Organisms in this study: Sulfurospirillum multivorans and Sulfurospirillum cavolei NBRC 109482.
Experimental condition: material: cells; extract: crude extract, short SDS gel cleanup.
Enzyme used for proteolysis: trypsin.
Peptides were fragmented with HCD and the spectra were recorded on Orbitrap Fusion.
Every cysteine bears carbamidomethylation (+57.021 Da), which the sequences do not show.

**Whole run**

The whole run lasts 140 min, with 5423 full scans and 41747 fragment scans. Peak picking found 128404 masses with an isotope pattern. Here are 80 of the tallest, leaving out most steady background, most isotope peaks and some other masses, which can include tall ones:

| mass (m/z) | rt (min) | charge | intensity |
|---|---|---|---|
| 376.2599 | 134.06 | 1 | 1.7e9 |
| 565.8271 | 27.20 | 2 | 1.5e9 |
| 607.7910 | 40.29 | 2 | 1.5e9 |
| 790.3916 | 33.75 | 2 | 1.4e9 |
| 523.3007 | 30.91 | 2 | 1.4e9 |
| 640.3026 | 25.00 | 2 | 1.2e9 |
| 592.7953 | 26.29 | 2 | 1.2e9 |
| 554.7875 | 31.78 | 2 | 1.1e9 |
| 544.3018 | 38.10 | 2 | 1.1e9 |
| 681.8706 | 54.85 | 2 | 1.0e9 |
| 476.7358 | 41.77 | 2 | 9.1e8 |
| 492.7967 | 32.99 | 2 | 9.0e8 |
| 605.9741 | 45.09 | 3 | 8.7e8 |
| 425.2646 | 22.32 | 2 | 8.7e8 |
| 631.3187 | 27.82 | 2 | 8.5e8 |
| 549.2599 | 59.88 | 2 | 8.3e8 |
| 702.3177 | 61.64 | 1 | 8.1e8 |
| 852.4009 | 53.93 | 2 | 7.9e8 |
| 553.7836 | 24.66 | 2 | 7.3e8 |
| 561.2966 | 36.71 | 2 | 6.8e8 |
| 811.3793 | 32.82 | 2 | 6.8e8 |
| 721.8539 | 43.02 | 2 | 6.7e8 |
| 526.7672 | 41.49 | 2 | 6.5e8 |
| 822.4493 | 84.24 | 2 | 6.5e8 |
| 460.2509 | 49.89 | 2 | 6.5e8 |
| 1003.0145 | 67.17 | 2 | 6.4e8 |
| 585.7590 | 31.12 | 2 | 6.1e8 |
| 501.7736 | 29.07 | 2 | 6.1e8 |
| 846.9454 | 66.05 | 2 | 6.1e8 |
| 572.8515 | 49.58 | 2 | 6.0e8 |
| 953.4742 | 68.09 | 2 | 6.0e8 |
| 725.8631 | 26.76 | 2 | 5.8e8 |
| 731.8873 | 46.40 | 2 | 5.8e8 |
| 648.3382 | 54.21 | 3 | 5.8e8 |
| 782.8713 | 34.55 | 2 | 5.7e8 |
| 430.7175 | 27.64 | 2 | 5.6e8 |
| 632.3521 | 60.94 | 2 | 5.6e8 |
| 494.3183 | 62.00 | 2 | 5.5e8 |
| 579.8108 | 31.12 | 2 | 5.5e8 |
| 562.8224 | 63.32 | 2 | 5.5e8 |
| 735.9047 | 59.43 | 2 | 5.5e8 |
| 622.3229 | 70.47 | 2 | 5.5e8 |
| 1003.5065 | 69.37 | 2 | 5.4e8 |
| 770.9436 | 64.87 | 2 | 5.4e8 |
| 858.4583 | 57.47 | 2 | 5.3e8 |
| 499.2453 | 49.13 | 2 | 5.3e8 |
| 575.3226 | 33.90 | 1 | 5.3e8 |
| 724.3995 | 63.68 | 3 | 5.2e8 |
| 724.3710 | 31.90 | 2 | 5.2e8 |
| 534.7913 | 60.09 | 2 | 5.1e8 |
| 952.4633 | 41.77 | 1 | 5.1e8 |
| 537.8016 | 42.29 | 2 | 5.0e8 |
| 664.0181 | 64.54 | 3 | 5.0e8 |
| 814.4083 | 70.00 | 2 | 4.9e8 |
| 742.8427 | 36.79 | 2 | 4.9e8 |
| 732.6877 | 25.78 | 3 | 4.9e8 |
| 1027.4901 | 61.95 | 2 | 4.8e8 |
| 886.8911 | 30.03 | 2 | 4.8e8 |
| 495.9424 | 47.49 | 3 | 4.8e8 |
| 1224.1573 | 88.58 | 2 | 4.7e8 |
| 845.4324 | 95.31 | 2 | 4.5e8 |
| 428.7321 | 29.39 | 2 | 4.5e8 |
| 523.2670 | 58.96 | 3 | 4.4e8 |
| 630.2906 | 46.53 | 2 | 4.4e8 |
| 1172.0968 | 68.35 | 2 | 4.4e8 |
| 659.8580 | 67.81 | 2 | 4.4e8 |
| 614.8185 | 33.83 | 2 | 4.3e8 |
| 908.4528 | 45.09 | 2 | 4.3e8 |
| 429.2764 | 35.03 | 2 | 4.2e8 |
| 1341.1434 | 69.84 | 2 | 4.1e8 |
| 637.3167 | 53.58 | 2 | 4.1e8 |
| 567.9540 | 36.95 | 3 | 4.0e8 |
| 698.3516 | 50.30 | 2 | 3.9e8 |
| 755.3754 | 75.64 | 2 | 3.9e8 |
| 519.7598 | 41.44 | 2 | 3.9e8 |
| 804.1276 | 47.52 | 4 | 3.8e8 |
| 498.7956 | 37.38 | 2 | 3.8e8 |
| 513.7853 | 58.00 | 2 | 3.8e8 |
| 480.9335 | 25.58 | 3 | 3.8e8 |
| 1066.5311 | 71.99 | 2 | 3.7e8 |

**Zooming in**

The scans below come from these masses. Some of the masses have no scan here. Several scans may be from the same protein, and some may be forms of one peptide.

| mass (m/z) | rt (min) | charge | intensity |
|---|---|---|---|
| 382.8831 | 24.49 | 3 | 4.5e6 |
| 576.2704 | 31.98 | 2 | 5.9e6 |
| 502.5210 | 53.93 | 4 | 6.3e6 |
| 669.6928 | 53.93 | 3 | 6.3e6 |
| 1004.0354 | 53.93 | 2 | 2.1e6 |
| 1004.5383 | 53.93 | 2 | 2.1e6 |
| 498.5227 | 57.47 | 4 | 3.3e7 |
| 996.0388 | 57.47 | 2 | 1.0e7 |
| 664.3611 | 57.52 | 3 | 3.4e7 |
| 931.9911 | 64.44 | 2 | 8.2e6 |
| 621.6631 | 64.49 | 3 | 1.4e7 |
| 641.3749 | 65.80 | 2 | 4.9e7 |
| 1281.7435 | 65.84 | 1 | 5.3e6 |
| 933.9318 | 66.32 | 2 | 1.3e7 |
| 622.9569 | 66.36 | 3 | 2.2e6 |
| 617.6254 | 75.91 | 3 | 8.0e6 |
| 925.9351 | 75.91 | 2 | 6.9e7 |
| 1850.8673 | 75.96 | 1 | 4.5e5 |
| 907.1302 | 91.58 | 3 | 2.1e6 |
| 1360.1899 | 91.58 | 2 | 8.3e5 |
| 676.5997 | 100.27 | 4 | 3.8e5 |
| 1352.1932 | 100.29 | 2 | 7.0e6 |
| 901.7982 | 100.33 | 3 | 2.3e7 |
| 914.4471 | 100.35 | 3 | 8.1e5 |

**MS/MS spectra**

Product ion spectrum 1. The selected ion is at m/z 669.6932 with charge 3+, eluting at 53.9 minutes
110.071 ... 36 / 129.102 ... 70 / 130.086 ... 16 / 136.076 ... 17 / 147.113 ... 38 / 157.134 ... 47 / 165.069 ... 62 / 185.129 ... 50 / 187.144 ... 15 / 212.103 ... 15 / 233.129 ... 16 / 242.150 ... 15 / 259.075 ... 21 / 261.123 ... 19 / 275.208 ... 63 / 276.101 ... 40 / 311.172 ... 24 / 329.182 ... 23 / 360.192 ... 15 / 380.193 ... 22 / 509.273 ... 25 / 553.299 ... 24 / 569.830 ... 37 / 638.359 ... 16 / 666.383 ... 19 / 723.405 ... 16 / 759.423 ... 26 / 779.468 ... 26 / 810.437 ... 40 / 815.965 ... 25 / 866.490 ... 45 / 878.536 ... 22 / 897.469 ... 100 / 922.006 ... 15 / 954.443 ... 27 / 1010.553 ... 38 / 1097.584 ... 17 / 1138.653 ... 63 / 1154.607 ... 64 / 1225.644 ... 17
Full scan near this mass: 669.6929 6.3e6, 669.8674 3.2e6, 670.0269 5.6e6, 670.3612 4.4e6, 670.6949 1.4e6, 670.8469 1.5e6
Labelled peaks: y1 at 147.113 | y2 at 275.208 | y4 at 553.299 | y5 at 666.383 | y6 at 779.468 | y7 at 878.536 | y9 at 1138.653 | y9(2+) at 569.830 | y10(2+) at 638.359 | y12(2+) at 759.423 | y13(2+) at 815.965 | y14(2+) at 866.490 | b2 at 276.101 | y1-H2O at 129.102 | y1-NH3 at 130.086 | y15-NH3(2+) at 922.006 | b2-CH4SO at 212.103 | b2-NH3 at 259.075 | int PY-CO at 233.129 | int PY at 261.123 | int PYV at 360.192 | int LEH at 380.193 | imm(H) at 110.071 | imm(Y) at 136.076
Proposed sequence: M(ox)QTILEHPYVLLYDKK
Conf.: 99%
From: Chaperonin GroEL (groL, A0AA86AMM9)
Probable second peptide in the scan: LAGSLSSTLSQFK (2+), giving b2 at 185.129 | b3 at 242.150 | b4 at 329.182 | y4 at 509.273 | y6 at 723.405 | y7 at 810.437 | y8 at 897.469 | y9 at 1010.553 | y10 at 1097.584 | y11 at 1154.607 | y12 at 1225.644

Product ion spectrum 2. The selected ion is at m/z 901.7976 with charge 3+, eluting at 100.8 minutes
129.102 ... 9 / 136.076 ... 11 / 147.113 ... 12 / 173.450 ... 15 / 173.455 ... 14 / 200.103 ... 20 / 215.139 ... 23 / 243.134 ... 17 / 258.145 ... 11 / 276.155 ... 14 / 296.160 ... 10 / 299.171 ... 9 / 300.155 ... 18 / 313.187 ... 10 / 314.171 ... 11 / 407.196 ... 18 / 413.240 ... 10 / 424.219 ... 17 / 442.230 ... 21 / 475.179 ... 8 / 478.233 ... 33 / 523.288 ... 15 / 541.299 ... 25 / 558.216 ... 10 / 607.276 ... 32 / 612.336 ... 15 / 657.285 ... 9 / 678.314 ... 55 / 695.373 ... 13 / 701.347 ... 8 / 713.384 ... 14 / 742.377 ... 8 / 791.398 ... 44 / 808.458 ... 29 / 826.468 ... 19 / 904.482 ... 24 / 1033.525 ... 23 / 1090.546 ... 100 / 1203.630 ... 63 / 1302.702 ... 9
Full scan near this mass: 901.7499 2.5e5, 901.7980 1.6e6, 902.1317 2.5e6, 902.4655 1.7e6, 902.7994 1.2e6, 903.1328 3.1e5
Labelled peaks: y1 at 147.113 | y2 at 276.155 | y3 at 407.196 | y4 at 478.233 | y5 at 607.276 | y6 at 678.314 | y7 at 791.398 | y8 at 904.482 | y9 at 1033.525 | y10 at 1090.546 | y11 at 1203.630 | y12 at 1302.702 | b2 at 243.134 | b3 at 314.171 | b4 at 442.230 | b5 at 541.299 | b6 at 612.336 | b7 at 713.384 | b8 at 826.468 | y1-H2O at 129.102 | y2-H2O at 258.145 | b3-H2O at 296.160 | b4-H2O at 424.219 | b5-H2O at 523.288 | b7-H2O at 695.373 | b8-H2O at 808.458 | a2 at 215.139 | int AQ at 200.103 | int AQV at 299.171 | int IGE at 300.155 | int IAQ at 313.187 | int IGEL at 413.240
Proposed sequence: EIAQVATISANSDTVIGELIAEAMEK
Conf.: 99%
From: Chaperonin GroEL (groL, A0AA86AMM9)

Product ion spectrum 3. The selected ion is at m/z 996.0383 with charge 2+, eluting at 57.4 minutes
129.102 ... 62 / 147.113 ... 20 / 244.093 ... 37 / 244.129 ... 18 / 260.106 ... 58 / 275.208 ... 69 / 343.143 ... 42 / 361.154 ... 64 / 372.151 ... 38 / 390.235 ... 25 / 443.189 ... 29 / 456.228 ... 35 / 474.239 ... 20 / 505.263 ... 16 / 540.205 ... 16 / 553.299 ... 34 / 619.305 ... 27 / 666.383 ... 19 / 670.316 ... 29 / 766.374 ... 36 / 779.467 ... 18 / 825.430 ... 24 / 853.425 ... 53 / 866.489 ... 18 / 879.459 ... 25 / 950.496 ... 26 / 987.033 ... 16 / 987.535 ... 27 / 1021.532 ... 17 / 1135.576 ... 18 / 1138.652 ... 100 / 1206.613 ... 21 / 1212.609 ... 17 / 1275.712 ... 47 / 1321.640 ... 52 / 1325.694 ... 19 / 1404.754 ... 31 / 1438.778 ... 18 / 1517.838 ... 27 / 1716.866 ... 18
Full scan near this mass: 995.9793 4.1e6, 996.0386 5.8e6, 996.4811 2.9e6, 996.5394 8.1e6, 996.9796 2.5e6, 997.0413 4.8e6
Against scan 1, the neutral mass is about 16.00 Da lighter. The peaks in common include that scan's y1, y2, y4, y5, y6, y9 and y14(2+). Shifted by that mass: scan 1's b2 to 260.106.
Labelled peaks: y1 at 147.113 | y2 at 275.208 | y3 at 390.235 | y4 at 553.299 | y5 at 666.383 | y6 at 779.467 | y9 at 1138.652 | y10 at 1275.712 | y11 at 1404.754 | y12 at 1517.838 | y14(2+) at 866.489 | b2 at 260.106 | b3 at 361.154 | b4 at 474.239 | b7 at 853.425 | b10 at 1212.609 | b11 at 1325.694 | b12 at 1438.778 | b14 at 1716.866 | y1-H2O at 129.102 | b3-H2O at 343.143 | b4-H2O at 456.228 | a7 at 825.430 | p-H2O(2+) at 987.033 | int DK at 244.129 | p-H2O(2+) isotope at 987.535
Proposed sequence: MQTILEHPYVLLYDKK
Conf.: 99%
From: Chaperonin GroEL (groL, A0AA86AMM9)
Probable second peptide in the scan: DQQANIDANAALFNSAEAK (2+), giving b2 at 244.093 | b3 at 372.151 | b4 at 443.189 | y5 at 505.263 | y6 at 619.305 | b6 at 670.316 | y7 at 766.374 | y8 at 879.459 | y9 at 950.496 | y10 at 1021.532 | y11 at 1135.576 | y12 at 1206.613 | y13 at 1321.640

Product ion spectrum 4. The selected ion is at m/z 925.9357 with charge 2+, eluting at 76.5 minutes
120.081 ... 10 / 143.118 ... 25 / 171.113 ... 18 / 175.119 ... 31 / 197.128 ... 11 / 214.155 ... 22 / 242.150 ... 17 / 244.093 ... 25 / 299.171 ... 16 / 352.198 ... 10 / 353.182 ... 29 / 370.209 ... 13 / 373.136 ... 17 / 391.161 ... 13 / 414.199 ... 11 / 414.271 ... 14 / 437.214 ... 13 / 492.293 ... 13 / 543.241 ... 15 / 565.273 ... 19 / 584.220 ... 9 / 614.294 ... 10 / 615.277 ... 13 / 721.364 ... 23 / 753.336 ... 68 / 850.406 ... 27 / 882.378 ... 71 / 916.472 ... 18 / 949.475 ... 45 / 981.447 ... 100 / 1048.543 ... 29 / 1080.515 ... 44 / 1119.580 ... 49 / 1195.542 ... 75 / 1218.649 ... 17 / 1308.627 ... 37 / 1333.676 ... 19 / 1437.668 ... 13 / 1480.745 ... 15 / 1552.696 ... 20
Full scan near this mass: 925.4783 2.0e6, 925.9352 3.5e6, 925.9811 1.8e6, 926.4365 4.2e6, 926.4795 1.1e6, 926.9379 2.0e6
Labelled peaks: y1 at 175.119 | y3 at 437.214 | y4 at 565.273 | y6 at 753.336 | y7 at 882.378 | y8 at 981.447 | y9 at 1080.515 | y10 at 1195.542 | y11 at 1308.627 | y12 at 1437.668 | y13 at 1552.696 | b2 at 171.113 | b3 at 299.171 | b4 at 414.199 | b5 at 543.241 | a2 at 143.118 | int IQ-CO at 214.155 | int IQ at 242.150 | int QD at 244.093 | int QDE at 373.136 | int QFD at 391.161 | imm(F) at 120.081
Proposed sequence: GIQDELDVVEGMQFDR
Conf.: 99%
From: Chaperonin GroEL (groL, A0AA86AMM9)

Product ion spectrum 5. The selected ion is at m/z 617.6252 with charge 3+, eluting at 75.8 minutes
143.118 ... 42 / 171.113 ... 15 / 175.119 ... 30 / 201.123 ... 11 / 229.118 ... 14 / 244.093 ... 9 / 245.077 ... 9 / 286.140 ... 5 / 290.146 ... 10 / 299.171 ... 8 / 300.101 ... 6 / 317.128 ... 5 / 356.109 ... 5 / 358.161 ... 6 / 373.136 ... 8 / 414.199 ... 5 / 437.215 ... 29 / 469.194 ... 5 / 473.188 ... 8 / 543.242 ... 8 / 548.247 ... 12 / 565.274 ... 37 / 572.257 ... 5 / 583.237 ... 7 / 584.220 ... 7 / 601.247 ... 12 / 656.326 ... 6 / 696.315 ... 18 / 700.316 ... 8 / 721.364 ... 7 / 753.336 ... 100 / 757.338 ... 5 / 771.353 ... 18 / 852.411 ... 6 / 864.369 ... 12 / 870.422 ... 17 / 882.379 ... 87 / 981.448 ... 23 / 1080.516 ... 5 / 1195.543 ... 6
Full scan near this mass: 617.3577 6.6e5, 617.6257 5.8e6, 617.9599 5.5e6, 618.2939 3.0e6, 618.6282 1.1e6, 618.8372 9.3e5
Same neutral mass as scan 4, in a different charge state. Shared peaks include that scan's y1, y3, y4, y6, y7, y8, y9 and y10.
Labelled peaks: y1 at 175.119 | y2 at 290.146 | y3 at 437.215 | y4 at 565.274 | y5 at 696.315 | y6 at 753.336 | y7 at 882.379 | y8 at 981.448 | y9 at 1080.516 | y10 at 1195.543 | b2 at 171.113 | b3 at 299.171 | b4 at 414.199 | b5 at 543.242 | b6 at 656.326 | b7 at 771.353 | b8 at 870.422 | y4-NH3 at 548.247 | y7-H2O at 864.369 | b8-H2O at 852.411 | a2 at 143.118 | int LD-CO at 201.123 | int LD at 229.118 | int QD at 244.093 | int DE at 245.077 | int VEG at 286.140 | int GMQ at 317.128 | int DEL at 358.161 | int QDE at 373.136 | int DELD at 473.188
Proposed sequence: GIQDELDVVEGMQFDR
Conf.: 99%
From: Chaperonin GroEL (groL, A0AA86AMM9)

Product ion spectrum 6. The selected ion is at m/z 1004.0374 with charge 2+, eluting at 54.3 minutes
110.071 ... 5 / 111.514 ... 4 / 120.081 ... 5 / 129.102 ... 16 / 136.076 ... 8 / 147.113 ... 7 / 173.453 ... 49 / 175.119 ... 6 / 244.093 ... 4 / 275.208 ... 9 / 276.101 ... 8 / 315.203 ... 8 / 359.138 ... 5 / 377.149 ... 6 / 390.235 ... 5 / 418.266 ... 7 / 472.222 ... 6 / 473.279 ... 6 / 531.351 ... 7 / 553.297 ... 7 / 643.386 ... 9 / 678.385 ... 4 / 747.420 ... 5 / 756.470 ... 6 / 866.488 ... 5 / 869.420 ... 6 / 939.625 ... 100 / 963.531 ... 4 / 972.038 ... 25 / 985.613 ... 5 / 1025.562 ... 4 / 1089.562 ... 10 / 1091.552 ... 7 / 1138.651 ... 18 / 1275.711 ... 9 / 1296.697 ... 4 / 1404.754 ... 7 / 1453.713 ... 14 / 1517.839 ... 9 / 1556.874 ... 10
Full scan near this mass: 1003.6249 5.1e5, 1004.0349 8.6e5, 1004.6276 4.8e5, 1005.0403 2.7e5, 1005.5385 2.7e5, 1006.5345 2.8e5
The same neutral mass as scan 1, in a different charge state and at about the same time. Shared peaks include scan 1's b2, y1, y2, y4, y9 and y14(2+).
Labelled peaks: y1 at 147.113 | y2 at 275.208 | y3 at 390.235 | y4 at 553.297 | y9 at 1138.651 | y10 at 1275.711 | y11 at 1404.754 | y12 at 1517.839 | y14(2+) at 866.488 | b2 at 276.101 | b3 at 377.149 | b7 at 869.420 | y1-H2O at 129.102 | b3-H2O at 359.138 | b4-H2O at 472.222 | p-CH4SO(2+) at 972.038 | int PYVL at 473.279 | imm(H) at 110.071 | imm(Y) at 136.076
Proposed sequence: M(ox)QTILEHPYVLLYDKK
Conf.: 99%
From: Chaperonin GroEL (groL, A0AA86AMM9)

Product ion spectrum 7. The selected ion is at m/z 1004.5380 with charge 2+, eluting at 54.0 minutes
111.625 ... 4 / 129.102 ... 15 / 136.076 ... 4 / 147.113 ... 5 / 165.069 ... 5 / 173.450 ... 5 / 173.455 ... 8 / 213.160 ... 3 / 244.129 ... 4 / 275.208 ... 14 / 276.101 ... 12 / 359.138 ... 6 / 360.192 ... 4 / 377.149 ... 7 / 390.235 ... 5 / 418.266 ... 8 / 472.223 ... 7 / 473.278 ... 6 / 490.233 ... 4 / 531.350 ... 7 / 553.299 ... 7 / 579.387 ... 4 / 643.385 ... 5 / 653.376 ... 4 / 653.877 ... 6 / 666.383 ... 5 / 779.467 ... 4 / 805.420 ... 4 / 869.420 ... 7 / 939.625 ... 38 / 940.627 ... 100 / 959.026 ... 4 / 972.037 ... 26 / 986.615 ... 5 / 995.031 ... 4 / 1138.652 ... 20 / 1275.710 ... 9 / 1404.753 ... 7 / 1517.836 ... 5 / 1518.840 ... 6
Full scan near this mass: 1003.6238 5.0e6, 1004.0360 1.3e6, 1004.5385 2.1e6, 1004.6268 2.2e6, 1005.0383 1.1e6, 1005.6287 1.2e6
Labelled peaks: y1 at 147.113 | y2 at 275.208 | y3 at 390.235 | y4 at 553.299 | y5 at 666.383 | y6 at 779.467 | y9 at 1138.652 | y10 at 1275.710 | y11 at 1404.753 | y12 at 1517.836 | b2 at 276.101 | b3 at 377.149 | b4 at 490.233 | b7 at 869.420 | y1-H2O at 129.102 | b3-H2O at 359.138 | b4-H2O at 472.223 | b7-CH4SO at 805.420 | p-CH4SO(2+) at 972.037 | p-H2O(2+) at 995.031 | int PYV at 360.192 | int PYVL at 473.278 | imm(Y) at 136.076 | y12 isotope at 1518.840
Proposed sequence: M(ox)QTILEHPYVLLYDKK via the M+1 peak
Conf.: 99%
From: Chaperonin GroEL (groL, A0AA86AMM9)

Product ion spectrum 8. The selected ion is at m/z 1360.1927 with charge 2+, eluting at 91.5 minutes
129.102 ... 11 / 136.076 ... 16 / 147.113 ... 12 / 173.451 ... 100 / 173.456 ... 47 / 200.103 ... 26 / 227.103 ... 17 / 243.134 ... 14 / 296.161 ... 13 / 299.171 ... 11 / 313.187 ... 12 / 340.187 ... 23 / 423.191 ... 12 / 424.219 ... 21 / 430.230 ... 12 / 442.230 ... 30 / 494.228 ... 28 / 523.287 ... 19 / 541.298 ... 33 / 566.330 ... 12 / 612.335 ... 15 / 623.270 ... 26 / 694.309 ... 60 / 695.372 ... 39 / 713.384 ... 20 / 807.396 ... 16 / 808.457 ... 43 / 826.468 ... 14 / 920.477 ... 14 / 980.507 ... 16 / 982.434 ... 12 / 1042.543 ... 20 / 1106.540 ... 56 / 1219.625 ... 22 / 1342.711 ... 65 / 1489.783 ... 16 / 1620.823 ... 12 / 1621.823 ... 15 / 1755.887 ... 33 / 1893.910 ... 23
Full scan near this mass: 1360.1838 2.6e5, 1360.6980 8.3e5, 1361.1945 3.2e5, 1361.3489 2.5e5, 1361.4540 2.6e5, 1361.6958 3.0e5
Compared with scan 2, this peptide measures about 16.00 Da heavier. Recurring here: that scan's b2, b4, b5, b6, b7, b8 and y1. Moved by the same mass: that scan's y3 to 423.191, y4 to 494.228, y5 to 623.270, y6 to 694.309, y7 to 807.396.
Labelled peaks: y1 at 147.113 | y3 at 423.191 | y4 at 494.228 | y5 at 623.270 | y6 at 694.309 | y7 at 807.396 | y8 at 920.477 | y10 at 1106.540 | y11 at 1219.625 | y18 at 1893.910 | b2 at 243.134 | b4 at 442.230 | b5 at 541.298 | b6 at 612.335 | b7 at 713.384 | b8 at 826.468 | y1-H2O at 129.102 | y4-CH4SO at 430.230 | y10-CH4SO at 1042.543 | b3-H2O at 296.161 | b4-H2O at 424.219 | b5-H2O at 523.287 | b7-H2O at 695.372 | b8-H2O at 808.457 | int AQ at 200.103 | int AQV at 299.171 | int IAQ at 313.187
Proposed sequence: EIAQVATISANSDTVIGELIAEAM(ox)EK
Conf.: 99%
From: Chaperonin GroEL (groL, A0AA86AMM9)

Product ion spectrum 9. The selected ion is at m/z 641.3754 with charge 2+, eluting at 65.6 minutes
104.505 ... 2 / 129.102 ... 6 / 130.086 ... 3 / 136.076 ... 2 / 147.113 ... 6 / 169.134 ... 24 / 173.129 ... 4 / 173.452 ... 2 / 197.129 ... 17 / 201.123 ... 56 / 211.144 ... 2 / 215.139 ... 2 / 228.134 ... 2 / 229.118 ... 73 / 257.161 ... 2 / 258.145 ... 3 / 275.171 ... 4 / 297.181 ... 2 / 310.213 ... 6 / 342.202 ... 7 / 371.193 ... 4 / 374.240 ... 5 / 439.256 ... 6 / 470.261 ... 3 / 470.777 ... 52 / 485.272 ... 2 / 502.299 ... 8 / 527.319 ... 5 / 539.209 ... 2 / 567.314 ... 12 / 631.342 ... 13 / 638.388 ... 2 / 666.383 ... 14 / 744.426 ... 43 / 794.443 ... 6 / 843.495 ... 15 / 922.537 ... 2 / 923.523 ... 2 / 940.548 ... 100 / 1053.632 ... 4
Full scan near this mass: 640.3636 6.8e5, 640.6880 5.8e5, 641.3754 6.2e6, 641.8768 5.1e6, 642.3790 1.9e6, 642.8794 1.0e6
Labelled peaks: y1 at 147.113 | y2 at 275.171 | y3 at 374.240 | y4 at 502.299 | y5 at 631.342 | y6 at 744.426 | y7 at 843.495 | y8 at 940.548 | y8(2+) at 470.777 | y9 at 1053.632 | y9(2+) at 527.319 | b2 at 229.118 | b3 at 342.202 | b4 at 439.256 | y1-H2O at 129.102 | y1-NH3 at 130.086 | y2-H2O at 257.161 | y2-NH3 at 258.145 | y4-NH3 at 485.272 | y8-H2O at 922.537 | y8-NH3 at 923.523 | a2 at 201.123 | int PV-CO at 169.134 | int PV at 197.129 | int LP at 211.144 | int QV at 228.134 | int LPV at 310.213 | int LEQ at 371.193 | int VLEQ at 470.261 | int PVLEQ at 567.314 | int PVLEQV at 666.383
Proposed sequence: DLLPVLEQVQK
Conf.: 99%
From: Chaperonin GroEL (groL, A0AA86AMM9)

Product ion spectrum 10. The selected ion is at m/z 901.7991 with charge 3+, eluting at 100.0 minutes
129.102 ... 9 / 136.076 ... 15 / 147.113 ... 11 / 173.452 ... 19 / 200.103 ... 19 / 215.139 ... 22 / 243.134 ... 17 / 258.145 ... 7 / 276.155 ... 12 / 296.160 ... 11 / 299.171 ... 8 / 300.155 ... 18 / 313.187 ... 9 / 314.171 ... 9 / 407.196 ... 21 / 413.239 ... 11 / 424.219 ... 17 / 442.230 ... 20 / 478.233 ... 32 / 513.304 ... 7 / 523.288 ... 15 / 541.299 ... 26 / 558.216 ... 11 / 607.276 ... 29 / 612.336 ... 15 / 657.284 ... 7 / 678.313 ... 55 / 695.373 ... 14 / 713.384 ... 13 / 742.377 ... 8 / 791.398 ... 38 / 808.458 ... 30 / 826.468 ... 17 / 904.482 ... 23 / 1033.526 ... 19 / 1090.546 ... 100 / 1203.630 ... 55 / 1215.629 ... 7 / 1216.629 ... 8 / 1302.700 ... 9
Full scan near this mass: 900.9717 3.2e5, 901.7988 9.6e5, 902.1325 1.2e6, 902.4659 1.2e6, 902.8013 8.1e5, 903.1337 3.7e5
The same precursor as scan 2. Shared peaks include that scan's y5, y6, y7, y8, y9, y10, y11 and y12.
Labelled peaks: y1 at 147.113 | y2 at 276.155 | y3 at 407.196 | y4 at 478.233 | y5 at 607.276 | y6 at 678.313 | y7 at 791.398 | y8 at 904.482 | y9 at 1033.526 | y10 at 1090.546 | y11 at 1203.630 | y12 at 1302.700 | b2 at 243.134 | b3 at 314.171 | b4 at 442.230 | b5 at 541.299 | b6 at 612.336 | b7 at 713.384 | b8 at 826.468 | y1-H2O at 129.102 | y2-H2O at 258.145 | b3-H2O at 296.160 | b4-H2O at 424.219 | b5-H2O at 523.288 | b7-H2O at 695.373 | b8-H2O at 808.458 | a2 at 215.139 | a5 at 513.304 | int AQ at 200.103 | int AQV at 299.171 | int IGE at 300.155 | int IAQ at 313.187 | int IGEL at 413.239
Proposed sequence: EIAQVATISANSDTVIGELIAEAMEK
Conf.: 99%
From: Chaperonin GroEL (groL, A0AA86AMM9)

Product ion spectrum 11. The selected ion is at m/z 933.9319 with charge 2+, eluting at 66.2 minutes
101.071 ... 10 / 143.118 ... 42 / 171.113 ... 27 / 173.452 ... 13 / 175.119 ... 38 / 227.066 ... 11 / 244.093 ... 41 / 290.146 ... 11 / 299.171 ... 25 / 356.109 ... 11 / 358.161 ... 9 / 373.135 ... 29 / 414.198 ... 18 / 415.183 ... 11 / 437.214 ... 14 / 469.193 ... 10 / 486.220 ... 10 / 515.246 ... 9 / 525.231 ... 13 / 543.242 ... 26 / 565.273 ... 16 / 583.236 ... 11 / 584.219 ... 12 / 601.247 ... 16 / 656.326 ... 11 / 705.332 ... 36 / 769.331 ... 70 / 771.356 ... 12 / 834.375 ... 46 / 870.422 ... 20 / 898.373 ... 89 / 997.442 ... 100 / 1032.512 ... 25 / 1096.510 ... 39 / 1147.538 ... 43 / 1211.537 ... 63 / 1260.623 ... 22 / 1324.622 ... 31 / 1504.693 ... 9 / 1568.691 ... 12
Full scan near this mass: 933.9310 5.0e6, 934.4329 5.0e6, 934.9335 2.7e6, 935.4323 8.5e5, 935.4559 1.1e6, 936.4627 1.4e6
Compared with scan 4, this peptide measures about 15.99 Da heavier. Shared peaks include scan 4's b2, b3, b4, b5, y1, y3 and y4. Shifted by that mass: that scan's y6 to 769.331, y7 to 898.373, y8 to 997.442, y9 to 1096.510, y10 to 1211.537.
Labelled peaks: y1 at 175.119 | y2 at 290.146 | y3 at 437.214 | y4 at 565.273 | y6 at 769.331 | y7 at 898.373 | y8 at 997.442 | y9 at 1096.510 | y10 at 1211.537 | y11 at 1324.622 | y13 at 1568.691 | b2 at 171.113 | b3 at 299.171 | b4 at 414.198 | b5 at 543.242 | b6 at 656.326 | b7 at 771.356 | b8 at 870.422 | y6-CH4SO at 705.332 | y7-CH4SO at 834.375 | y9-CH4SO at 1032.512 | y10-CH4SO at 1147.538 | y11-CH4SO at 1260.623 | y13-CH4SO at 1504.693 | b5-H2O at 525.231 | a2 at 143.118 | a5 at 515.246 | int QD at 244.093 | int DEL at 358.161 | int QDE at 373.135 | int IQDE at 486.220 | imm(Q) at 101.071
Proposed sequence: GIQDELDVVEGM(ox)QFDR
Conf.: 99%
From: Chaperonin GroEL (groL, A0AA86AMM9)

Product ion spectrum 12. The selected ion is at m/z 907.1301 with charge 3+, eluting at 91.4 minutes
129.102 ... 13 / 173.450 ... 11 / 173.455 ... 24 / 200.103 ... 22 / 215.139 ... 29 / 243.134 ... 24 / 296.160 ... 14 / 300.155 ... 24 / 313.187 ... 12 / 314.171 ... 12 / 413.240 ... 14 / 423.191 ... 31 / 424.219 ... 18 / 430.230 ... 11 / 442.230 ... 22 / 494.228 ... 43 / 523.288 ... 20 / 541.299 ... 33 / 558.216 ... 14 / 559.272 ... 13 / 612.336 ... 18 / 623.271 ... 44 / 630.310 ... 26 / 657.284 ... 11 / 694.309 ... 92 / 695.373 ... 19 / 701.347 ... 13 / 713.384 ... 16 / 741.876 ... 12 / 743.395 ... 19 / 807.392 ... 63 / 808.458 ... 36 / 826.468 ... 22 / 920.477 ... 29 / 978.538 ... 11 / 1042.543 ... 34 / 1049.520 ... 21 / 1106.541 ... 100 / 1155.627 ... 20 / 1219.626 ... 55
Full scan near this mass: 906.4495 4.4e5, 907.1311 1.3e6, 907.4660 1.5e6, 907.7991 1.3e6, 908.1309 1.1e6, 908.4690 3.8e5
Same neutral mass as scan 8, in a different charge state and at about the same time. Recurring here: scan 8's y3, y4, y5, y6, y7, y8, y10 and y11.
Labelled peaks: y3 at 423.191 | y4 at 494.228 | y5 at 623.271 | y6 at 694.309 | y7 at 807.392 | y8 at 920.477 | y9 at 1049.520 | y10 at 1106.541 | y11 at 1219.626 | b2 at 243.134 | b3 at 314.171 | b4 at 442.230 | b5 at 541.299 | b6 at 612.336 | b7 at 713.384 | b8 at 826.468 | y1-H2O at 129.102 | y4-CH4SO at 430.230 | y5-CH4SO at 559.272 | y6-CH4SO at 630.310 | y7-CH4SO at 743.395 | y10-CH4SO at 1042.543 | y11-CH4SO at 1155.627 | b3-H2O at 296.160 | b4-H2O at 424.219 | b5-H2O at 523.288 | b7-H2O at 695.373 | b8-H2O at 808.458 | a2 at 215.139 | int AQ at 200.103 | int IGE at 300.155 | int IAQ at 313.187 | int IGEL at 413.240
Proposed sequence: EIAQVATISANSDTVIGELIAEAM(ox)EK
Conf.: 99%
From: Chaperonin GroEL (groL, A0AA86AMM9)

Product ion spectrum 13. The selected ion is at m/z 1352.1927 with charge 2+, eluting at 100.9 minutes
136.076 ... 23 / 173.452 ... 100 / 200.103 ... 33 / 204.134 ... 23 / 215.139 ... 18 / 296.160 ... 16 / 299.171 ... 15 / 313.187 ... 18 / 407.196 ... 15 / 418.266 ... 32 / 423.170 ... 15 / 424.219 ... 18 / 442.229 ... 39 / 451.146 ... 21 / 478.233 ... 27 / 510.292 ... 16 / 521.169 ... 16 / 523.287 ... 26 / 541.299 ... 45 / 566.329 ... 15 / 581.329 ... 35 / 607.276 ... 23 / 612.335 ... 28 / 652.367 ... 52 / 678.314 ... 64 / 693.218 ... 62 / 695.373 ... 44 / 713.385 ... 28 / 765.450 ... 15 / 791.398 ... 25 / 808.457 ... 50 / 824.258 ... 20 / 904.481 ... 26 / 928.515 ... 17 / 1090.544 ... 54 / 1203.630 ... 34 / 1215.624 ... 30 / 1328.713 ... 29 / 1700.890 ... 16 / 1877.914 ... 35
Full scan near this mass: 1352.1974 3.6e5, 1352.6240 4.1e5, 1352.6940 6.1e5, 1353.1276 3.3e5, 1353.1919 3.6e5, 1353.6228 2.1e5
Same neutral mass as scan 2, in a different charge state and at about the same time. Shared peaks include scan 2's y3, y4, y5, y6, y7, y8, y10 and y11.
Labelled peaks: y3 at 407.196 | y4 at 478.233 | y5 at 607.276 | y6 at 678.314 | y7 at 791.398 | y8 at 904.481 | y10 at 1090.544 | y11 at 1203.630 | y18 at 1877.914 | b4 at 442.229 | b5 at 541.299 | b6 at 612.335 | b7 at 713.385 | b3-H2O at 296.160 | b4-H2O at 424.219 | b5-H2O at 523.287 | b7-H2O at 695.373 | b8-H2O at 808.457 | a2 at 215.139 | int AQ at 200.103 | int AQV at 299.171 | int IAQ at 313.187
Proposed sequence: EIAQVATISANSDTVIGELIAEAMEK
Conf.: 99%
From: Chaperonin GroEL (groL, A0AA86AMM9)
Probable second peptide in the scan: QMYDGDMYGSGAVLSEAYIAYTIGK (2+), giving y2 at 204.134 | y4 at 418.266 | b3 at 423.170 | y5 at 581.329 | y6 at 652.367 | y7 at 765.450 | y8 at 928.515 | y11 at 1215.624 | y12 at 1328.713

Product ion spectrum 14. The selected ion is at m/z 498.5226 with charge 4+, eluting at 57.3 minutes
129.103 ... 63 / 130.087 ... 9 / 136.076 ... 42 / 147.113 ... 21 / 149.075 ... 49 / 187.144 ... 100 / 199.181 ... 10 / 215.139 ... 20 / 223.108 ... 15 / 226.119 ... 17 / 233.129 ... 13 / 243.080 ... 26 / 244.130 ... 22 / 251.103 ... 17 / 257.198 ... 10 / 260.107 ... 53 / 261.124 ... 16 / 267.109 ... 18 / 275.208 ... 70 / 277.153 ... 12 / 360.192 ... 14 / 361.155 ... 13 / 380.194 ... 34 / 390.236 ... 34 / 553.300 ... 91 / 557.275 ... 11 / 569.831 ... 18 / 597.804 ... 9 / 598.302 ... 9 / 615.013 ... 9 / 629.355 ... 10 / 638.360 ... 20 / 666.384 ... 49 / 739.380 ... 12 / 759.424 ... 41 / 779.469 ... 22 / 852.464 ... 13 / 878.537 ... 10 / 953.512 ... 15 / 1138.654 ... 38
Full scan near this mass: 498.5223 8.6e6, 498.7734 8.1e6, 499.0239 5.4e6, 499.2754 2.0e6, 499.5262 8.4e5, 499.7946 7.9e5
The same neutral mass as scan 3, at another charge and at about the same time. Recurring here: that scan's b3, y1, y2, y3, y4, y5, y6 and y9.
Labelled peaks: y1 at 147.113 | y2 at 275.208 | y3 at 390.236 | y4 at 553.300 | y4(2+) at 277.153 | y5 at 666.384 | y6 at 779.469 | y7 at 878.537 | y9 at 1138.654 | y9(2+) at 569.831 | y10(2+) at 638.360 | y12(2+) at 759.424 | b2 at 260.107 | b3 at 361.155 | b9(2+) at 557.275 | y1-H2O at 129.103 | y1-NH3 at 130.087 | y2-H2O at 257.198 | y10-H2O(2+) at 629.355 | b2-NH3 at 243.080 | b10-H2O(2+) at 597.804 | b10-NH3(2+) at 598.302 | int TI-CO at 187.144 | int TI at 215.139 | int PY-CO at 233.129 | int DK at 244.130 | int PY at 261.124 | int EH at 267.109 | int PYV at 360.192 | int LEH at 380.194 | imm(Y) at 136.076
Proposed sequence: MQTILEHPYVLLYDKK
Conf.: 99%
From: Chaperonin GroEL (groL, A0AA86AMM9)

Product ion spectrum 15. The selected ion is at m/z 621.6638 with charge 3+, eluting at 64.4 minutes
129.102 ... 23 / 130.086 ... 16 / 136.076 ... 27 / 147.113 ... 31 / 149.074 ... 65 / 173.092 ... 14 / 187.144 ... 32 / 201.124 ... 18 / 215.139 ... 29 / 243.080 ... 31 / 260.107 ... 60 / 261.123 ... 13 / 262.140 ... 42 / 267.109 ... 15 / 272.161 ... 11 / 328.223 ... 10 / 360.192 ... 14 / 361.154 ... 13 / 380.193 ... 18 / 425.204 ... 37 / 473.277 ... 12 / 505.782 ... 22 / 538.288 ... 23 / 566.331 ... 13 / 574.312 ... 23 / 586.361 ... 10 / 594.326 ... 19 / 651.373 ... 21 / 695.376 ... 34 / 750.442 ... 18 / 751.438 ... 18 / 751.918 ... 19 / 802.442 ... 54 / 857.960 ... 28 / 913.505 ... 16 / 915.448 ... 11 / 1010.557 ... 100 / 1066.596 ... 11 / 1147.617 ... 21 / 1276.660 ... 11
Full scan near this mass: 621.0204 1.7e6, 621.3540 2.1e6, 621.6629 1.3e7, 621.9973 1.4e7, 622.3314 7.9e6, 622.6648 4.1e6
Against scan 14, this peptide measures about 128.09 Da lighter. The peaks in common include that scan's b2, b3 and y1. Shifted by that mass: that scan's y3 to 262.140 (y2 here), y4 to 425.204 (y3 here), y5 to 538.288 (y4 here), y6 to 651.373 (y5 here), y7 to 750.442 (y6 here).
Labelled peaks: y1 at 147.113 | y2 at 262.140 | y3 at 425.204 | y4 at 538.288 | y5 at 651.373 | y6 at 750.442 | y7 at 913.505 | y8 at 1010.557 | y8(2+) at 505.782 | y9 at 1147.617 | y9(2+) at 574.312 | y10 at 1276.660 | y11(2+) at 695.376 | y12(2+) at 751.918 | y13(2+) at 802.442 | b2 at 260.107 | b3 at 361.154 | y1-H2O at 129.102 | y1-NH3 at 130.086 | y14-NH3(2+) at 857.960 | b2-NH3 at 243.080 | int TI-CO at 187.144 | int TI at 215.139 | int PY at 261.123 | int EH at 267.109 | int TIL at 328.223 | int PYV at 360.192 | int LEH at 380.193 | int PYVL at 473.277 | int PYVLL at 586.361 | imm(Y) at 136.076
Proposed sequence: MQTILEHPYVLLYDK
Conf.: 99%
From: Chaperonin GroEL (groL, A0AA86AMM9)

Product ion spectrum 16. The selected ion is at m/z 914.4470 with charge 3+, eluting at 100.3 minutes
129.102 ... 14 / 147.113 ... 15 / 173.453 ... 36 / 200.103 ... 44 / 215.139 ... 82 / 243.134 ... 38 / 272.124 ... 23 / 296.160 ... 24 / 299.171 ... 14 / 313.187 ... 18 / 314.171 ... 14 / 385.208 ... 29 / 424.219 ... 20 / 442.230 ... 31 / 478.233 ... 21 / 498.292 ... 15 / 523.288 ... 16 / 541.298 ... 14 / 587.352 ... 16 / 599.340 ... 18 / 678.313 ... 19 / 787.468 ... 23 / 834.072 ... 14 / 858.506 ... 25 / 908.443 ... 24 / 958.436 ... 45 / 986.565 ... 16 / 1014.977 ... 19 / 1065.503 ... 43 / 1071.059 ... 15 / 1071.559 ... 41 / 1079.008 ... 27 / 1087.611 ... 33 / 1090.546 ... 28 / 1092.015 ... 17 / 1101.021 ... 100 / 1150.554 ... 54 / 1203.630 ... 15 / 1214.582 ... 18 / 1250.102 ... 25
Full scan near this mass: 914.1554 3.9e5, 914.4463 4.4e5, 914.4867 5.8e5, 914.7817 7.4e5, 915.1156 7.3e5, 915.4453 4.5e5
Labelled peaks: y1 at 147.113 | y4 at 478.233 | y6 at 678.313 | y10 at 1090.546 | y11 at 1203.630 | y18(2+) at 958.436 | y19(2+) at 1014.977 | y20(2+) at 1065.503 | y21(2+) at 1101.021 | y22(2+) at 1150.554 | y23(2+) at 1214.582 | y24(2+) at 1250.102 | b2 at 243.134 | b3 at 314.171 | b4 at 442.230 | b5 at 541.298 | y1-H2O at 129.102 | y21-H2O(2+) at 1092.015 | b3-H2O at 296.160 | b4-H2O at 424.219 | b5-H2O at 523.288 | a2 at 215.139 | p-H2O(3+) at 908.443 | int AQ at 200.103 | int AEA at 272.124 | int AQV at 299.171 | int IAQ at 313.187 | int IAEA at 385.208
Proposed sequence: EIAQVATISANSDTVIGELIAEAMEK + a calcium ion in place of two protons (+37.947 Da) (site open)
Conf.: 40%
From: Chaperonin GroEL (groL, A0AA86AMM9), if the peptide is right

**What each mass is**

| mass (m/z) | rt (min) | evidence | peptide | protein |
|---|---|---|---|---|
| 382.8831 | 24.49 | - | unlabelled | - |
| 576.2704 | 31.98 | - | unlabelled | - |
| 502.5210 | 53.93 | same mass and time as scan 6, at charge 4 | M(ox)QTILEHPYVLLYDKK | groL |
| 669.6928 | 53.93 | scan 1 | M(ox)QTILEHPYVLLYDKK | groL |
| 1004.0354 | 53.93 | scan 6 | M(ox)QTILEHPYVLLYDKK | groL |
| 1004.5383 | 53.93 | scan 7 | M(ox)QTILEHPYVLLYDKK via the M+1 peak | groL |
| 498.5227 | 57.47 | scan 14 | MQTILEHPYVLLYDKK | groL |
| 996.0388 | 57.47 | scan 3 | MQTILEHPYVLLYDKK | groL |
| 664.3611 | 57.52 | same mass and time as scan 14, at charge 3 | MQTILEHPYVLLYDKK | groL |
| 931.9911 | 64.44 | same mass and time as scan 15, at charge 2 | MQTILEHPYVLLYDK | groL |
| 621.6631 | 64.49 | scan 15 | MQTILEHPYVLLYDK | groL |
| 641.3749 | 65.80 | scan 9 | DLLPVLEQVQK | groL |
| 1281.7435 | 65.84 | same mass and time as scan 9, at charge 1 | DLLPVLEQVQK | groL |
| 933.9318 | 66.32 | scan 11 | GIQDELDVVEGM(ox)QFDR | groL |
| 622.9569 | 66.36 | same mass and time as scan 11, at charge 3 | GIQDELDVVEGM(ox)QFDR | groL |
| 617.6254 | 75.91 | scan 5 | GIQDELDVVEGMQFDR | groL |
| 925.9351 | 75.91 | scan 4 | GIQDELDVVEGMQFDR | groL |
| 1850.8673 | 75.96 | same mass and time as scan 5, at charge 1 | GIQDELDVVEGMQFDR | groL |
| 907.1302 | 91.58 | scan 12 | EIAQVATISANSDTVIGELIAEAM(ox)EK | groL |
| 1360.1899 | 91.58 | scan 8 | EIAQVATISANSDTVIGELIAEAM(ox)EK | groL |
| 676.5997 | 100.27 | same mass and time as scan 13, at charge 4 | EIAQVATISANSDTVIGELIAEAMEK | groL |
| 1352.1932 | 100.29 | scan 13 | EIAQVATISANSDTVIGELIAEAMEK | groL |
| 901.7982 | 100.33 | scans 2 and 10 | EIAQVATISANSDTVIGELIAEAMEK | groL |
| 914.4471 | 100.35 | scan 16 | EIAQVATISANSDTVIGELIAEAMEK with a calcium ion in place of two protons (+37.947 Da); the site is not settled (only a guess) | groL, if the peptide is right |

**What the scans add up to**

- Scans 1, 2, 3, 4, 5, 6, 7, 8, 9, 10, 11, 12, 13, 14 and 15: 5 peptides of Chaperonin GroEL (groL, A0AA86AMM9). These scans cover residues 142-167, 181-196, 210-225 and 231-241 of its 546 residues. Scan 16 may belong here too.